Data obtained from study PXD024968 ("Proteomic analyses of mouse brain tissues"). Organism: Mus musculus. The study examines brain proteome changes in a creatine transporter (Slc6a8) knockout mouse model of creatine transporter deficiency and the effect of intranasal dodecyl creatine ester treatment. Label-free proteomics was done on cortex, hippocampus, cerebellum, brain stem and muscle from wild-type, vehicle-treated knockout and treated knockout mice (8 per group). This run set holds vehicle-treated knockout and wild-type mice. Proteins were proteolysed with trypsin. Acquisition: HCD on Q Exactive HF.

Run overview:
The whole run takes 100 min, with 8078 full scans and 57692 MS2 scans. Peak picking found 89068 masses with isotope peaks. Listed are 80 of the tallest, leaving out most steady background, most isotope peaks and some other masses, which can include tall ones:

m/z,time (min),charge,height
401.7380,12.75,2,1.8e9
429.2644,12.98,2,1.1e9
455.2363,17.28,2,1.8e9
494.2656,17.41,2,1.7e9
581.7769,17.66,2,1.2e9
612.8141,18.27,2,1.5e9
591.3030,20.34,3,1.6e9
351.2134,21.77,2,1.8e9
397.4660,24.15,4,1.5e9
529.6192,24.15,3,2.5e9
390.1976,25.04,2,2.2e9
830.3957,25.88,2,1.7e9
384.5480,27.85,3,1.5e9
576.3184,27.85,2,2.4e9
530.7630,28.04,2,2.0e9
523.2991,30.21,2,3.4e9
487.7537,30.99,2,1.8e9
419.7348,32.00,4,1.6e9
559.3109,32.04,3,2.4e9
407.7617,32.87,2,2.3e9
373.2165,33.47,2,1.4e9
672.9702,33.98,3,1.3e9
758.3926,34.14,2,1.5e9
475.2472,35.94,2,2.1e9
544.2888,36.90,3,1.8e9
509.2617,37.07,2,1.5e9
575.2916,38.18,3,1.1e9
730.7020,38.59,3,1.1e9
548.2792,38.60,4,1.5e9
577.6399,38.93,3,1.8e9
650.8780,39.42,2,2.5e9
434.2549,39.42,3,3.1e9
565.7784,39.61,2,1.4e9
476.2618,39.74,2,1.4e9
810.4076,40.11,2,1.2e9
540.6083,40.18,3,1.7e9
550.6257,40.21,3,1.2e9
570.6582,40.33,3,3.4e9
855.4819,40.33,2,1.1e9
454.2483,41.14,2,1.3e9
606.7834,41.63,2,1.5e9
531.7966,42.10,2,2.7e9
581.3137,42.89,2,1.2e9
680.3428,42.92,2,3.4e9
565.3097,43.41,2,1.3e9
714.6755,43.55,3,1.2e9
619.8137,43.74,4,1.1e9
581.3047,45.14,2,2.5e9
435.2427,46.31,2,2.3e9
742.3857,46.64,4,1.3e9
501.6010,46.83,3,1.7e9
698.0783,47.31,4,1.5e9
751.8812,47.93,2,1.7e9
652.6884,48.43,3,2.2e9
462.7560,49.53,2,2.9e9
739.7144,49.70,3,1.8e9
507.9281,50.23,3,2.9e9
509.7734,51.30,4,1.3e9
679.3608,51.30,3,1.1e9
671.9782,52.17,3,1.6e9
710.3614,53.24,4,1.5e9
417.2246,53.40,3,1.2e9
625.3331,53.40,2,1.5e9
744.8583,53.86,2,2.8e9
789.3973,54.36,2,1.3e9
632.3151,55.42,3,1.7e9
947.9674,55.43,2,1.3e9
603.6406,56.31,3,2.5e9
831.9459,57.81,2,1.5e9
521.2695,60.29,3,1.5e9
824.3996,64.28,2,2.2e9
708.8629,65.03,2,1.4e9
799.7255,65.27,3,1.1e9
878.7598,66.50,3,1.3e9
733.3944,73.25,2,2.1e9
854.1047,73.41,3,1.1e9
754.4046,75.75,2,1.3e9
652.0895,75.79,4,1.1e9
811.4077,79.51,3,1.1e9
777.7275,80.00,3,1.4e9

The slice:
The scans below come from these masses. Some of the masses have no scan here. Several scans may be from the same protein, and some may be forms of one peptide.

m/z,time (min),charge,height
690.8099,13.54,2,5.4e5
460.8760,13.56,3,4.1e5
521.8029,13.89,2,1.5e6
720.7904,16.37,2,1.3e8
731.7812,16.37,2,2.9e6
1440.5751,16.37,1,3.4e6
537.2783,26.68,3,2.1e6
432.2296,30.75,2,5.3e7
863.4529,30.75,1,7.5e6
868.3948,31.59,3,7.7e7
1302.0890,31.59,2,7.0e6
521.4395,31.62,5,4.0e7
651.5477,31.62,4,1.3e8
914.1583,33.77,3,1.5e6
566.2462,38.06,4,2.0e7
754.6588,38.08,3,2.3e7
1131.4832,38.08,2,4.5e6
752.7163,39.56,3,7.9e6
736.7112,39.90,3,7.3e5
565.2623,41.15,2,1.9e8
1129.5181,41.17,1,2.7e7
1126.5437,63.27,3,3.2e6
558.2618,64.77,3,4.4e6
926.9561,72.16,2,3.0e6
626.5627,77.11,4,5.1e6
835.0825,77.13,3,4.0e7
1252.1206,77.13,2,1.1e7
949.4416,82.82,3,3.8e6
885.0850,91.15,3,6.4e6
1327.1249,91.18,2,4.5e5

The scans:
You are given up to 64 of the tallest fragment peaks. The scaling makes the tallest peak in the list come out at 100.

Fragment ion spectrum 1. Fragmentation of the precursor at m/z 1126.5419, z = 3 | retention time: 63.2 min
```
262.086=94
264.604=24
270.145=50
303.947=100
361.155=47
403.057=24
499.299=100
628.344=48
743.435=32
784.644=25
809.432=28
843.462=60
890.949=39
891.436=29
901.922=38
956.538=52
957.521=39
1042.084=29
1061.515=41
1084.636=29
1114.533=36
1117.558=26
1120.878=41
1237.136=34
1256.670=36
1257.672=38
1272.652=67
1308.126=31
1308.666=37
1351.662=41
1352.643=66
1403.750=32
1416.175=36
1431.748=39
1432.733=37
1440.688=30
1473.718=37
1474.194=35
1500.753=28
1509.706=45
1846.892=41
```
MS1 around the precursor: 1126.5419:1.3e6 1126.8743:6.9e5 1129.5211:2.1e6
Labelled peaks:
499.299  y4
262.086  b2
1272.652  y22^2
843.462  y7
956.538  y8
361.155  b3
1351.662  y24^2
1120.878  parent-NH3^3
1257.672  y11 13C
1473.718  y26^2
1416.175  y25^2
1256.670  y11
1237.136  y21^2
1403.750  y12
1042.084  y18^2
1084.636  y9
809.432  y14^2
ID: TC(cam)VADESAAN(deam)C(cam)DKSLHTLFGDKLC(cam)AIPNLR
Confidence in the match: 0.95

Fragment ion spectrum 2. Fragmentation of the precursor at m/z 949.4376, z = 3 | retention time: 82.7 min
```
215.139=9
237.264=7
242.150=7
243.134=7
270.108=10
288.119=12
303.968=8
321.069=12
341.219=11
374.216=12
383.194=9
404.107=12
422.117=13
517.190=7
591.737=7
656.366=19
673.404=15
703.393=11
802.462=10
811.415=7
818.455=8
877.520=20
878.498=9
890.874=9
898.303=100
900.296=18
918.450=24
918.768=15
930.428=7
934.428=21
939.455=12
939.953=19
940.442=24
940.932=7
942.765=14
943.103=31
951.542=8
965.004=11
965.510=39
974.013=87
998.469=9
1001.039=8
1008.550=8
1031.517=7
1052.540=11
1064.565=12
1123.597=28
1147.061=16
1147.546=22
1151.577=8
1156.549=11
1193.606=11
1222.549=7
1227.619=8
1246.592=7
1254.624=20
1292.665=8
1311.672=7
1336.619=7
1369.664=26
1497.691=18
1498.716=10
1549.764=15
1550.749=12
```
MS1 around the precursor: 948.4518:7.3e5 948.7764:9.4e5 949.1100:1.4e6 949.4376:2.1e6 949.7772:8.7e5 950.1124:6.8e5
Labelled peaks:
974.013  y16^2
965.510  y16-NH3^2
1147.546  y19-H2O^2
1254.624  y21-H2O^2
656.366  y6-NH3
900.296  b7
673.404  y6
1549.764  y13
422.117  b3
404.107  b3-H2O
321.069  b2
1064.565  y9
1193.606  y10
1156.549  y19^2
965.004  y16-H2O^2
341.219  internal ILN
1292.665  y11
517.190  b4-H2O
1031.517  y17^2
ID: C(cam)C(cam)TLPEDQRLPC(cam)VEDYLSAILNR, carrying an aluminium ion in place of three protons (+23.958 Da) at an undetermined site
Confidence in the match: 0.40

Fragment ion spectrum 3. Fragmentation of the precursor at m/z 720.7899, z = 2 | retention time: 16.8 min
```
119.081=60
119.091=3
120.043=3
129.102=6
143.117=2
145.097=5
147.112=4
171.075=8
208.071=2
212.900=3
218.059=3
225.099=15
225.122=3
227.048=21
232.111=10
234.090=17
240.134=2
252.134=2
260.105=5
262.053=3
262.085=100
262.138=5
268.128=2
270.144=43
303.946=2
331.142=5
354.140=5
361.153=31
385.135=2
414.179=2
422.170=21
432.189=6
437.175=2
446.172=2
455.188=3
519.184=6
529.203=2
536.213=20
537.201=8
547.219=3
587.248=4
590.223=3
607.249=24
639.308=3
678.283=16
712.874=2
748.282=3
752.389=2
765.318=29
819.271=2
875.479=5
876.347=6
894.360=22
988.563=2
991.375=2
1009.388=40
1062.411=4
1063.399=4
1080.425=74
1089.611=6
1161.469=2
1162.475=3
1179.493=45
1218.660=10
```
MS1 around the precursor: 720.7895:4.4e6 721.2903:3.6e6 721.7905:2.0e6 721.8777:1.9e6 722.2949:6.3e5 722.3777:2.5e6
Labelled peaks:
262.085  b2
1080.425  y10
1179.493  y11
1009.388  y9
361.153  b3
765.318  y7
607.249  y5
894.360  y8
422.170  y3
536.213  y4
234.090  a2
678.283  y6
232.111  internal C(cam)V-CO
876.347  y8-H2O
432.189  b4
519.184  y4-NH3
129.102  y1-H2O
260.105  internal C(cam)V
331.142  internal C(cam)VA
262.138  y2
147.112  y1
1063.399  y10-NH3
1062.411  y10-H2O
1162.475  y11-NH3
547.219  b5
590.223  y5-NH3
446.172  internal C(cam)VAD
529.203  b5-H2O
414.179  b4-H2O
991.375  y9-H2O
ID: TC(cam)VADESAANC(cam)DK
Confidence in the match: 0.99

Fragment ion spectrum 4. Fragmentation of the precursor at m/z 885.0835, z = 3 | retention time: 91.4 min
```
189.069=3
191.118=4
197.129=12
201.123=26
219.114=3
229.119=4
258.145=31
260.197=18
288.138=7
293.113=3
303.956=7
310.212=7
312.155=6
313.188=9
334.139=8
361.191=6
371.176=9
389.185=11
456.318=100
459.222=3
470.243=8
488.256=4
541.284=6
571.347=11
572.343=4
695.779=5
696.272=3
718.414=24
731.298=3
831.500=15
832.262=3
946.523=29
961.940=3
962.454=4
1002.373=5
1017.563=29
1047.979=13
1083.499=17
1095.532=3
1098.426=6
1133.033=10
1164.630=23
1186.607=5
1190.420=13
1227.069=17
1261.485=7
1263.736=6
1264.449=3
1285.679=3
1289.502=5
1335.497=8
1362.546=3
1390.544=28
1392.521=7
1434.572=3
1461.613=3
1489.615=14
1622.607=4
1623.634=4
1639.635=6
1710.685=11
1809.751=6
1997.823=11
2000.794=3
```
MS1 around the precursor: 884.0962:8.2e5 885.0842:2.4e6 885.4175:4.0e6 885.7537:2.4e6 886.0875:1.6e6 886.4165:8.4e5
Labelled peaks:
456.318  y4
258.145  b3
946.523  y8
1017.563  y9
1390.544  b13
201.123  b2
718.414  y6
1164.630  y10
260.197  y2
1227.069  y22^2
1083.499  y19^2
831.500  y7
1489.615  b14
1047.979  y18^2
197.129  internal PV
389.185  b4
571.347  y5
1133.033  y20^2
371.176  b4-H2O
334.139  internal FAD
470.243  b5-H2O
288.138  internal VGM
310.212  internal PVI
541.284  b6-H2O
361.191  a4
312.155  internal DPV
229.119  internal EV
488.256  b5
191.118  internal FA-CO
189.069  internal GM
293.113  internal YE
1461.613  a14
219.114  internal FA
1362.546  a13
459.222  internal FDPV
ID: TVGMVAGDEESYEVFADLFDPVIK with a sodium ion in place of a proton (+21.982 Da) (unlocalised)
Confidence in the match: 0.90

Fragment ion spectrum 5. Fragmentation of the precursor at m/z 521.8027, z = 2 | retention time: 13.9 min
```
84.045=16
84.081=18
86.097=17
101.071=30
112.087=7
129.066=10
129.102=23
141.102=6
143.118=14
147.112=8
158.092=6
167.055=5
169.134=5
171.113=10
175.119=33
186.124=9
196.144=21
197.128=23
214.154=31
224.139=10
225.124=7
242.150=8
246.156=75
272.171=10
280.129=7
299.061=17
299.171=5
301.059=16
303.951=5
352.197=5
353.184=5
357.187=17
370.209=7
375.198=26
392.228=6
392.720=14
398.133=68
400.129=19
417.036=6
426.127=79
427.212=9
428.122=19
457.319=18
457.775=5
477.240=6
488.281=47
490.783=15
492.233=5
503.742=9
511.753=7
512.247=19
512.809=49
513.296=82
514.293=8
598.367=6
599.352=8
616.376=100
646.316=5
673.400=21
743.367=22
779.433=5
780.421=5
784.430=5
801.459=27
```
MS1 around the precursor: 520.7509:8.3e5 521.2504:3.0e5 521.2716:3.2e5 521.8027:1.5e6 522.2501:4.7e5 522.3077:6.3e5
Labelled peaks:
513.296  parent-NH3^2
246.156  y2
175.119  y1
214.154  a2
101.071  a1
801.459  y7
673.400  y6
86.097  imm L/I
84.045  imm Q-NH3
392.720  y7-NH3^2
224.139  b2-H2O
242.150  b2
370.209  b3
112.087  imm R-NH3
225.124  b2-NH3
158.092  y1-NH3
392.228  y7-H2O^2
784.430  y7-NH3
352.197  b3-H2O
457.775  y8^2
353.184  b3-NH3
780.421  b7-NH3
ID: QIQVQTVAR
Confidence in the match: 0.95

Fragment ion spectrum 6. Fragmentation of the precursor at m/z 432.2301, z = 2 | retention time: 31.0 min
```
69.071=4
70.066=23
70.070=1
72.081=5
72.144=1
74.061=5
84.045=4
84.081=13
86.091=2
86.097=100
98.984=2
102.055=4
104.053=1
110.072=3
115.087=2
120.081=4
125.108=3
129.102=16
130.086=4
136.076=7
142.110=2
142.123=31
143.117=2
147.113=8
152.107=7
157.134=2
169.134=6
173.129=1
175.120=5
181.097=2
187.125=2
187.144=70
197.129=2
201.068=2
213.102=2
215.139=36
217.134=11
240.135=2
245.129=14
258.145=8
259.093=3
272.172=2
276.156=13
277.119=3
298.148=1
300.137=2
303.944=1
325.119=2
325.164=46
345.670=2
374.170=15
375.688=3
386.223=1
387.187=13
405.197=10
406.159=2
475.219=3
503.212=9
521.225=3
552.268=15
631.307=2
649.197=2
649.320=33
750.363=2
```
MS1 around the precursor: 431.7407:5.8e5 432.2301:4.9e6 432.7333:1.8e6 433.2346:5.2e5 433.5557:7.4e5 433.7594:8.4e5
Labelled peaks:
86.097  imm L/I
187.144  a2
325.164  y5^2
215.139  b2
649.320  y5
70.066  imm P
129.102  y1-H2O
552.268  y4
374.170  internal PFE
245.129  internal PF
276.156  y2
387.187  y3-H2O
84.081  imm K-NH3
217.134  internal PF-CO
405.197  y3
503.212  internal PFEE
147.113  y1
258.145  y2-H2O
74.061  imm T
120.081  imm F
102.055  imm E
130.086  y1-NH3
84.045  imm E-H2O
259.093  internal EE
475.219  internal TPFE
277.119  internal FE
375.688  y6^2
197.129  b2-H2O
750.363  y6
406.159  internal FEE
631.307  y5-H2O
ID: ITPFEEK
Confidence in the match: 0.99

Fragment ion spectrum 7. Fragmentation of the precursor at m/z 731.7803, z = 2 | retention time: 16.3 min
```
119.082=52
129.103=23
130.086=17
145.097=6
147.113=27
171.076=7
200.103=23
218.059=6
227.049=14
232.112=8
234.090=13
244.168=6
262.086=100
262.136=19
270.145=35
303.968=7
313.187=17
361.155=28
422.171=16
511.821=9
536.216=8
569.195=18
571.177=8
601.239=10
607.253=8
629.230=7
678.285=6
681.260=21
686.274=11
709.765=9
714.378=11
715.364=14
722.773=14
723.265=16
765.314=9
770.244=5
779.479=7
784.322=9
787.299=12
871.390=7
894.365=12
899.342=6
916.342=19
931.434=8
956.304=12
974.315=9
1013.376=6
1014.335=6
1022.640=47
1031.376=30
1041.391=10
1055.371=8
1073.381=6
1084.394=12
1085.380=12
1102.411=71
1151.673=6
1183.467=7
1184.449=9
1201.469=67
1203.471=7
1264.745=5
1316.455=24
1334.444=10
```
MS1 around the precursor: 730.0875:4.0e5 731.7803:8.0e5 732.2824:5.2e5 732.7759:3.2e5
Against scan 3, this peptide measures about 21.98 Da heavier. The peaks in common include scan 3's y1, y2, y3, y4, y5, y6, y7 and y8. Shifted by that mass: that scan's b5 to 569.195, y9 to 1031.376, y10 to 1102.411, y11 to 1201.469.
Labelled peaks:
262.086  b2
1102.411  y10
1201.469  y11
1031.376  y9
361.155  b3
147.113  y1
1316.455  b12
129.103  y1-H2O
681.260  y12^2
262.136  y2
569.195  b5
130.086  y1-NH3
723.265  parent-NH3^2
422.171  y3
722.773  parent-H2O^2
234.090  a2
894.365  y8
1084.394  y10-H2O
1085.380  y10-NH3
1041.391  b10
601.239  y11^2
1184.449  y11-NH3
765.314  y7
607.253  y5
536.216  y4
1183.467  y11-H2O
1013.376  y9-H2O
1014.335  y9-NH3
678.285  y6
ID: TC(cam)VADESAANC(cam)DK and a sodium ion in place of a proton (+21.982 Da), position not fixed by the fragments
Confidence in the match: 0.90

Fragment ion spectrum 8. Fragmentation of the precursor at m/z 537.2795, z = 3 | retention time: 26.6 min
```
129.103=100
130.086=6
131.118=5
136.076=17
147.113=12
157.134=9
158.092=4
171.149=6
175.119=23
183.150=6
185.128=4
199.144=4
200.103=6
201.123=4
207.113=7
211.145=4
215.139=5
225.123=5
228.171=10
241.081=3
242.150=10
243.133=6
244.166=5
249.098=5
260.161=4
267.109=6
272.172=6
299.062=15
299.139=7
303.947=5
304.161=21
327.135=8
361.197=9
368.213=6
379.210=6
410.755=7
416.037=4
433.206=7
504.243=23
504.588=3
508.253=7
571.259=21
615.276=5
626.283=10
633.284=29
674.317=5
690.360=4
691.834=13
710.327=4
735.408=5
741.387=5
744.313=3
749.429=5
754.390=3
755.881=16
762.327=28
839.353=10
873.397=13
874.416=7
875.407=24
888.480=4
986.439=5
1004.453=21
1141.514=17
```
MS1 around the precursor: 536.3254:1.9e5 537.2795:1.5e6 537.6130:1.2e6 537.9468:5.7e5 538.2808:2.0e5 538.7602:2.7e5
Labelled peaks:
875.407  y7
175.119  y1
304.161  y2
433.206  y3
508.253  b4
368.213  b6^2
243.133  b2
225.123  b2-H2O
735.408  b6
215.139  a2
158.092  y1-NH3
ID: ELH(cam)AKVEVVDEER
Confidence in the match: 0.70

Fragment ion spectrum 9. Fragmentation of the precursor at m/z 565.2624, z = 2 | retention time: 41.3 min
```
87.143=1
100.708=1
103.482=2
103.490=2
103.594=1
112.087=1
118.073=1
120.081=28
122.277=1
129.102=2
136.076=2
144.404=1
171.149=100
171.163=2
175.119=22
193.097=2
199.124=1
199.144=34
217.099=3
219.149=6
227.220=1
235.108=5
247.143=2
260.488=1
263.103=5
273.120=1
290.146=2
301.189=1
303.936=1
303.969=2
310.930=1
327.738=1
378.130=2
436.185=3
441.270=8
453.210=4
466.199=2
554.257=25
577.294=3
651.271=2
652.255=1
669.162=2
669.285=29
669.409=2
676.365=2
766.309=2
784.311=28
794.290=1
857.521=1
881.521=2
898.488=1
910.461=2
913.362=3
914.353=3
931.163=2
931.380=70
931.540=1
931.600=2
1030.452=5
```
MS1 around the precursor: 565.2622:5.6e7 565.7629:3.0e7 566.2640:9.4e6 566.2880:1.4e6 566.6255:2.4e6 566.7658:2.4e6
Labelled peaks:
171.149  a2
931.380  y7
199.144  b2
669.285  y5
120.081  imm F
784.311  y6
554.257  y4
175.119  y1
219.149  internal VF-CO
263.103  internal FD
235.108  internal FD-CO
1030.452  y8
453.210  y3
914.353  y7-NH3
913.362  y7-H2O
436.185  y3-NH3
247.143  internal VF
290.146  y2
136.076  imm Y
378.130  internal FDD
651.271  y5-H2O
466.199  y7^2
652.255  y5-NH3
112.087  imm R-NH3
273.120  y2-NH3
ID: VVFDDTYDR
Confidence in the match: 0.99

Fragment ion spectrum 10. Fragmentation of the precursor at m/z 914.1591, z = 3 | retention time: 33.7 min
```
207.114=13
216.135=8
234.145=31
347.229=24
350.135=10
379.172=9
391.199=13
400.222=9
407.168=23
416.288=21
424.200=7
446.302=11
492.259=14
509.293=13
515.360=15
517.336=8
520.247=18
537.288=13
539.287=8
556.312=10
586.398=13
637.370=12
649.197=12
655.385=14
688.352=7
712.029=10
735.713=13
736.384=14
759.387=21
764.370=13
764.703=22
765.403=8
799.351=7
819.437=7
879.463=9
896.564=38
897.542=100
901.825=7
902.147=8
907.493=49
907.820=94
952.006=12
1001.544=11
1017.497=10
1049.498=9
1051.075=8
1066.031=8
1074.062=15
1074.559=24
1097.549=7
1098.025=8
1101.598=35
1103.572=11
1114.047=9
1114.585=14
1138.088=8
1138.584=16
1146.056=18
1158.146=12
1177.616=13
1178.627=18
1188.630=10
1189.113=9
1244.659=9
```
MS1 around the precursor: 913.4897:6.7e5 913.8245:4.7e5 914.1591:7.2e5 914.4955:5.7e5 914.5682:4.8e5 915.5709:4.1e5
Labelled peaks: none
ID: no reliable match

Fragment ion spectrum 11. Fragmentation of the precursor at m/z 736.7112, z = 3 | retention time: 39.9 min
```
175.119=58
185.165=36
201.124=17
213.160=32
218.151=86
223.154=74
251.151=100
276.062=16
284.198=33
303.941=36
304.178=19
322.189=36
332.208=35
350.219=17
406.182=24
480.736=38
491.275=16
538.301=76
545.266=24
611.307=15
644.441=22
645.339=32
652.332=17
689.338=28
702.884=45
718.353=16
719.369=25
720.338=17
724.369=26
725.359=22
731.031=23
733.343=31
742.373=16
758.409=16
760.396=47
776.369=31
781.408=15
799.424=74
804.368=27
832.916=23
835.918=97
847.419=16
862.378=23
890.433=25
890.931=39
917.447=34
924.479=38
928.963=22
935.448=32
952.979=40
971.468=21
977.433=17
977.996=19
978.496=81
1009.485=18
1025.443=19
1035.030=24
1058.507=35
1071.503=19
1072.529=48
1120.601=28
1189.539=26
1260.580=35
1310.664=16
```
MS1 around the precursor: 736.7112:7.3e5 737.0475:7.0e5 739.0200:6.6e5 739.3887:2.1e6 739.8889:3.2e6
Labelled peaks:
835.918  b15^2
538.301  y4
175.119  y1
760.396  y13^2
702.884  y12^2
952.979  y17^2
924.479  y8
480.736  b8^2
917.447  b16^2
776.369  a7
689.338  b6
1120.601  y10
804.368  b7
724.369  y6
731.031  parent-NH3^3
304.178  b2
1071.503  b9-NH3
ID: FRGQAEDRQPVTVADYISR
Confidence in the match: 0.99

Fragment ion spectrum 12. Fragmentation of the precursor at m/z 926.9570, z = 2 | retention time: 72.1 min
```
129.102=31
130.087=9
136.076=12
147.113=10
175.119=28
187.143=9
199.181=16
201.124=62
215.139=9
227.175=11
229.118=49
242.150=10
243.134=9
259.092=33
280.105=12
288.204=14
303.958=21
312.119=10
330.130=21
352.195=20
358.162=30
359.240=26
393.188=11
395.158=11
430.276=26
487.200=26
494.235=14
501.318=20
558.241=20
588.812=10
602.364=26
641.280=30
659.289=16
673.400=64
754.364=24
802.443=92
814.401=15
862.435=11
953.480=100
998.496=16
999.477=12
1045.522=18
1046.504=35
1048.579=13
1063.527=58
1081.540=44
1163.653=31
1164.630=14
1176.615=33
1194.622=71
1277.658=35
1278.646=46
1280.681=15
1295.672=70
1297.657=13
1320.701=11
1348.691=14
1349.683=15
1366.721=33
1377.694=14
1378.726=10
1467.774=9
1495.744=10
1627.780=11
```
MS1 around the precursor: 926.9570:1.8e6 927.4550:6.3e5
Labelled peaks:
201.124  a2
229.118  b2
1277.658  y12
129.102  y1-H2O
358.162  b3
1349.683  y13 13C
1348.691  y13
1495.744  y14
147.113  y1
130.087  y1-NH3
ID: DLEM(ox)AVKESLM(ox)SVPGSK
Confidence in the match: 0.30
Not ruled out: ESTRKAYSTVATNC(cam)HK (0.05)
The fragments do not clearly separate these candidates.

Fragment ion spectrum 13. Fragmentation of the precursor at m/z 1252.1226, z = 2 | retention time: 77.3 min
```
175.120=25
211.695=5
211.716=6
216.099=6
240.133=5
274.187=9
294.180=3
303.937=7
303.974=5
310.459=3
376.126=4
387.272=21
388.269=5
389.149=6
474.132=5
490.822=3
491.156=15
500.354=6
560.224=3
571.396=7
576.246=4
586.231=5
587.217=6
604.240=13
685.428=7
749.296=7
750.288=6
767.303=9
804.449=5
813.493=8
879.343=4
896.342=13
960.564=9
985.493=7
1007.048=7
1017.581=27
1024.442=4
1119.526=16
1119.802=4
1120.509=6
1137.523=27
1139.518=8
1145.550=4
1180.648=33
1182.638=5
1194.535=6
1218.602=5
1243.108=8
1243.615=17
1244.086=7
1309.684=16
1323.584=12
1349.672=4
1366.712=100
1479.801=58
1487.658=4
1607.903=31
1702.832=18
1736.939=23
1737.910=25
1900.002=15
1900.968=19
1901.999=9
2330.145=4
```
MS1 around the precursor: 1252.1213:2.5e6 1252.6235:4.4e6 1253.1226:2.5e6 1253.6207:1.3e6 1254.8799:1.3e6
Labelled peaks:
1366.712  y12
1479.801  y13
1180.648  y10
1607.903  y14
1137.523  b9
1017.581  y9
175.120  y1
1736.939  y15
387.272  y3
1243.615  parent-NH3^2
1309.684  y11
1119.526  b9-H2O
1900.002  y16
491.156  b4
896.342  b7
604.240  b5
1323.584  b11
274.187  y2
767.303  b6
960.564  y8
813.493  y7
1243.108  parent-H2O^2
571.396  y5
685.428  y6
1007.048  y17^2
749.296  b6-H2O
1120.509  b9-NH3
500.354  y4
587.217  b5-NH3
1194.535  b10
216.099  b2
389.149  internal C(cam)DL
750.288  b6-NH3
586.231  b5-H2O
474.132  b4-NH3
804.449  y14^2
1349.672  y12-NH3
576.246  a5
376.126  b3
1024.442  b8
ID: TNC(cam)DLYEKLGEYGFQNAILVR
Confidence in the match: 0.99

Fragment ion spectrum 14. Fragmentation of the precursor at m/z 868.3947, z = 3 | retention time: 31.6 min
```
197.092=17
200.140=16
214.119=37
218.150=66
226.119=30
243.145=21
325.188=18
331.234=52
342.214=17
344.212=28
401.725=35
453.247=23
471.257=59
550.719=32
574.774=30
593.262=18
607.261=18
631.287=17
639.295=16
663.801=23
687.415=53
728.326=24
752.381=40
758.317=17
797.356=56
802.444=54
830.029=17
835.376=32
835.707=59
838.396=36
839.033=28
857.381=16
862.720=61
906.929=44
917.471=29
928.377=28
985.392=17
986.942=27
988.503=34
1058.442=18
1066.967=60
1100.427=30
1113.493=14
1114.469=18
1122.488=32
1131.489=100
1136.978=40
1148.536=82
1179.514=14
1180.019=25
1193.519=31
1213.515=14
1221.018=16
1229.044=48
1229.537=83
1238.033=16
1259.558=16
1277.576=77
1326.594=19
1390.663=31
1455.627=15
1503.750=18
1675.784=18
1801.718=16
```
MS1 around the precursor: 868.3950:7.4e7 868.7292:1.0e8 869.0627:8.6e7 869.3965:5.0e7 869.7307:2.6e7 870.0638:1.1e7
Labelled peaks:
1131.489  y19^2
1229.537  b21^2 13C
1148.536  y10
1277.576  y11
218.150  y2
862.720  parent-NH3^3
1066.967  y18^2
835.707  y21^3 13C
471.257  b4
797.356  y20^3
802.444  y7
687.415  y6
331.234  y3
1229.044  b21^2
906.929  y16^2
1136.978  b19^2
752.381  y13^2
214.119  b2
838.396  y15^2
401.725  y7^2
988.503  y9
835.376  y21^3
1122.488  y19-H2O^2
550.719  b9^2
1193.519  b20^2
1390.663  y12
574.774  y10^2
1100.427  b9
917.471  y8
344.212  y6^2
928.377  b7
986.942  y17^2
728.326  b12^2
453.247  b4-H2O
663.801  b11^2
243.145  internal NK
1326.594  b11
607.261  b10^2
1503.750  y13
1058.442  y18-NH3^2
1675.784  y15
325.188  b3-NH3
197.092  b2-NH3
342.214  b3
985.392  b8
631.287  b5
1801.718  b15
639.295  y11^2
1259.558  y11-H2O
200.140  y2-H2O
1455.627  b12
1213.515  b10
ID: VNKEC(cam)C(cam)HGDLLEC(cam)ADDRAELAK
Confidence in the match: 0.99

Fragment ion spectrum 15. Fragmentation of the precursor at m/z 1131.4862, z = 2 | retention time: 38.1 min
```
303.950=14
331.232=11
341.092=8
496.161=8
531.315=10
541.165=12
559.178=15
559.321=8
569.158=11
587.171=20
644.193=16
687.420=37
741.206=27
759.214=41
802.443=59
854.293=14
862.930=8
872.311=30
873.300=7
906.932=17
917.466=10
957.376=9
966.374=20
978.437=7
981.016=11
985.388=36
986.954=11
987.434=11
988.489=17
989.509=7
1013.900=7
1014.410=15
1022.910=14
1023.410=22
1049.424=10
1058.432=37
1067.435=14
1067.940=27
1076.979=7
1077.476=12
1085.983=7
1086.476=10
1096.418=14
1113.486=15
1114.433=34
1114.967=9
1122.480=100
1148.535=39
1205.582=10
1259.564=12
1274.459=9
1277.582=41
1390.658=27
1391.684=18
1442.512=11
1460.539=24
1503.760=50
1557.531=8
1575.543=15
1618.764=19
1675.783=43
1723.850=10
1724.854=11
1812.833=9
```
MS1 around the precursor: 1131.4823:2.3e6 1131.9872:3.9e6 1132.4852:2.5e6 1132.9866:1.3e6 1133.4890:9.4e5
Relative to scan 14, the neutral mass is about 341.20 Da lighter. Shared peaks include scan 14's y9, y10, y11, y12, y13, y15, y16^2 and y17^2. Moved by the same mass: scan 14's b7 to 587.171 (b4 here), b8 to 644.193 (b5 here), b9 to 759.214 (b6 here), b10 to 872.311 (b7 here), b11 to 985.388 (b8 here).
Labelled peaks:
1122.480  parent-H2O^2
802.443  y7
1503.760  y13
1675.783  y15
759.214  b6
1277.582  y11
1148.535  y10
1058.432  b18^2
687.420  y6
985.388  b8
1114.433  b9
872.311  b7
1390.658  y12
741.206  b6-H2O
1460.539  b12
1023.410  b17^2 13C
966.374  b16^2
587.171  b4
1618.764  y14
988.489  y9
906.932  y16^2
644.193  b5
559.178  a4
1014.410  b17-NH3^2
1575.543  b13
1022.910  b17^2
854.293  b7-H2O
1096.418  b9-H2O
1259.564  y11-H2O
331.232  y3
986.954  y17^2
569.158  b4-H2O
1442.512  b12-H2O
917.466  y8
1049.424  b18-H2O^2
531.315  y5
957.376  b16-H2O^2
1812.833  y16
1274.459  b10
1557.531  b13-H2O
1013.900  b17-H2O^2
978.437  y17-NH3^2
ID: EC(cam)C(cam)HGDLLEC(cam)ADDRAELAK
Confidence in the match: 0.99

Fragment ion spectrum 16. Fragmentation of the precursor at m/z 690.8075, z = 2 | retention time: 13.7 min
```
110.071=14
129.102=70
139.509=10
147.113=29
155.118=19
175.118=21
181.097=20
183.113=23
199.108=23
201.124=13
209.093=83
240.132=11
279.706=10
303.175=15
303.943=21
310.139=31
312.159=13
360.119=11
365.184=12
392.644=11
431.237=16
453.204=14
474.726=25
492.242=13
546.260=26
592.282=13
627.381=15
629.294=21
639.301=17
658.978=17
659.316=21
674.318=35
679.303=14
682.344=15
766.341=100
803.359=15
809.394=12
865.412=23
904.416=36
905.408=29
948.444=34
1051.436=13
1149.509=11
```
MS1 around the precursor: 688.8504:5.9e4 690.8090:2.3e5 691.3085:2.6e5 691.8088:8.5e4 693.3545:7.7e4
Labelled peaks:
904.416  y7
674.318  y5
546.260  y4
183.113  b2-H2O
175.118  y1
431.237  y3
803.359  y6
303.175  y2
1051.436  y8
312.159  b3-H2O
201.124  b2
ID: LSEM(ox)TEQDQQR
Confidence in the match: 0.99

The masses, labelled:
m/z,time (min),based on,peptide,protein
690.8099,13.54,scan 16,LSEM(ox)TEQDQQR,Ckmt2
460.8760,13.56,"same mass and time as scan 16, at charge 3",LSEM(ox)TEQDQQR,Ckmt2
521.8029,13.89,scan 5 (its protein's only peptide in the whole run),QIQVQTVAR,Sptbn5 (rests on one peptide)
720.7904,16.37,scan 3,TC(cam)VADESAANC(cam)DK,Alb
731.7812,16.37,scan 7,TC(cam)VADESAANC(cam)DK + a sodium ion in place of a proton (+21.982 Da) (site open),Alb
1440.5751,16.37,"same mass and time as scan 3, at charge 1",TC(cam)VADESAANC(cam)DK,Alb
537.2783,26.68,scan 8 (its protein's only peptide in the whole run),ELH(cam)AKVEVVDEER (uncertain),"Tnni1, if the peptide is right (rests on one peptide)"
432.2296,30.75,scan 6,ITPFEEK,Mdh2
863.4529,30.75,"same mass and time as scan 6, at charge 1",ITPFEEK,Mdh2
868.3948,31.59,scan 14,VNKEC(cam)C(cam)HGDLLEC(cam)ADDRAELAK,Alb
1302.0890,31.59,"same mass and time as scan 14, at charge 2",VNKEC(cam)C(cam)HGDLLEC(cam)ADDRAELAK,Alb
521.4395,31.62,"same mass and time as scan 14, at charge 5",VNKEC(cam)C(cam)HGDLLEC(cam)ADDRAELAK,Alb
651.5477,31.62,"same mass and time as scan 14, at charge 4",VNKEC(cam)C(cam)HGDLLEC(cam)ADDRAELAK,Alb
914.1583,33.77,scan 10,no label,-
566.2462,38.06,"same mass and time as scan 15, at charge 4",EC(cam)C(cam)HGDLLEC(cam)ADDRAELAK,Alb
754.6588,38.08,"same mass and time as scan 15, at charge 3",EC(cam)C(cam)HGDLLEC(cam)ADDRAELAK,Alb
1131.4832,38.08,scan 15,EC(cam)C(cam)HGDLLEC(cam)ADDRAELAK,Alb
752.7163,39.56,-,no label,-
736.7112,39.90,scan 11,FRGQAEDRQPVTVADYISR,Fxr1
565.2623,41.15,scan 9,VVFDDTYDR,Ca3
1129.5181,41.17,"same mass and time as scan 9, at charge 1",VVFDDTYDR,Ca3
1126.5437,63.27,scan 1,TC(cam)VADESAAN(deam)C(cam)DKSLHTLFGDKLC(cam)AIPNLR,Alb
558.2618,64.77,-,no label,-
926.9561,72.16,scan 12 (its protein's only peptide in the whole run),DLEM(ox)AVKESLM(ox)SVPGSK (only a guess),"WD repeat-containing protein 87 (Q8CDS5), if the peptide is right (rests on one peptide)"
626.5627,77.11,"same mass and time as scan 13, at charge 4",TNC(cam)DLYEKLGEYGFQNAILVR,Alb
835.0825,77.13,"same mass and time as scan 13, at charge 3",TNC(cam)DLYEKLGEYGFQNAILVR,Alb
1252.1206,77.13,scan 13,TNC(cam)DLYEKLGEYGFQNAILVR,Alb
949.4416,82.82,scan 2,C(cam)C(cam)TLPEDQRLPC(cam)VEDYLSAILNR + an aluminium ion in place of three protons (+23.958 Da) (site open) (only a guess),"Alb, if the peptide is right"
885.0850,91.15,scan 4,"TVGMVAGDEESYEVFADLFDPVIK, carrying a sodium ion in place of a proton (+21.982 Da) at an undetermined site",Ckmt2
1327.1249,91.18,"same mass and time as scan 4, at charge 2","TVGMVAGDEESYEVFADLFDPVIK, carrying a sodium ion in place of a proton (+21.982 Da) at an undetermined site",Ckmt2

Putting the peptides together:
- Scans 1, 3, 7, 13, 14 and 15: 5 peptides of Albumin (Alb, P07724). These scans cover residues 76-105, 265-286 and 414-434 of its 608 residues. Scan 2 may belong here too.
- Scans 4 and 16: 2 peptides of Creatine kinase S-type, mitochondrial (Ckmt2, Q6P8J7). These scans cover residues 105-128 and 210-220 of its 419 residues.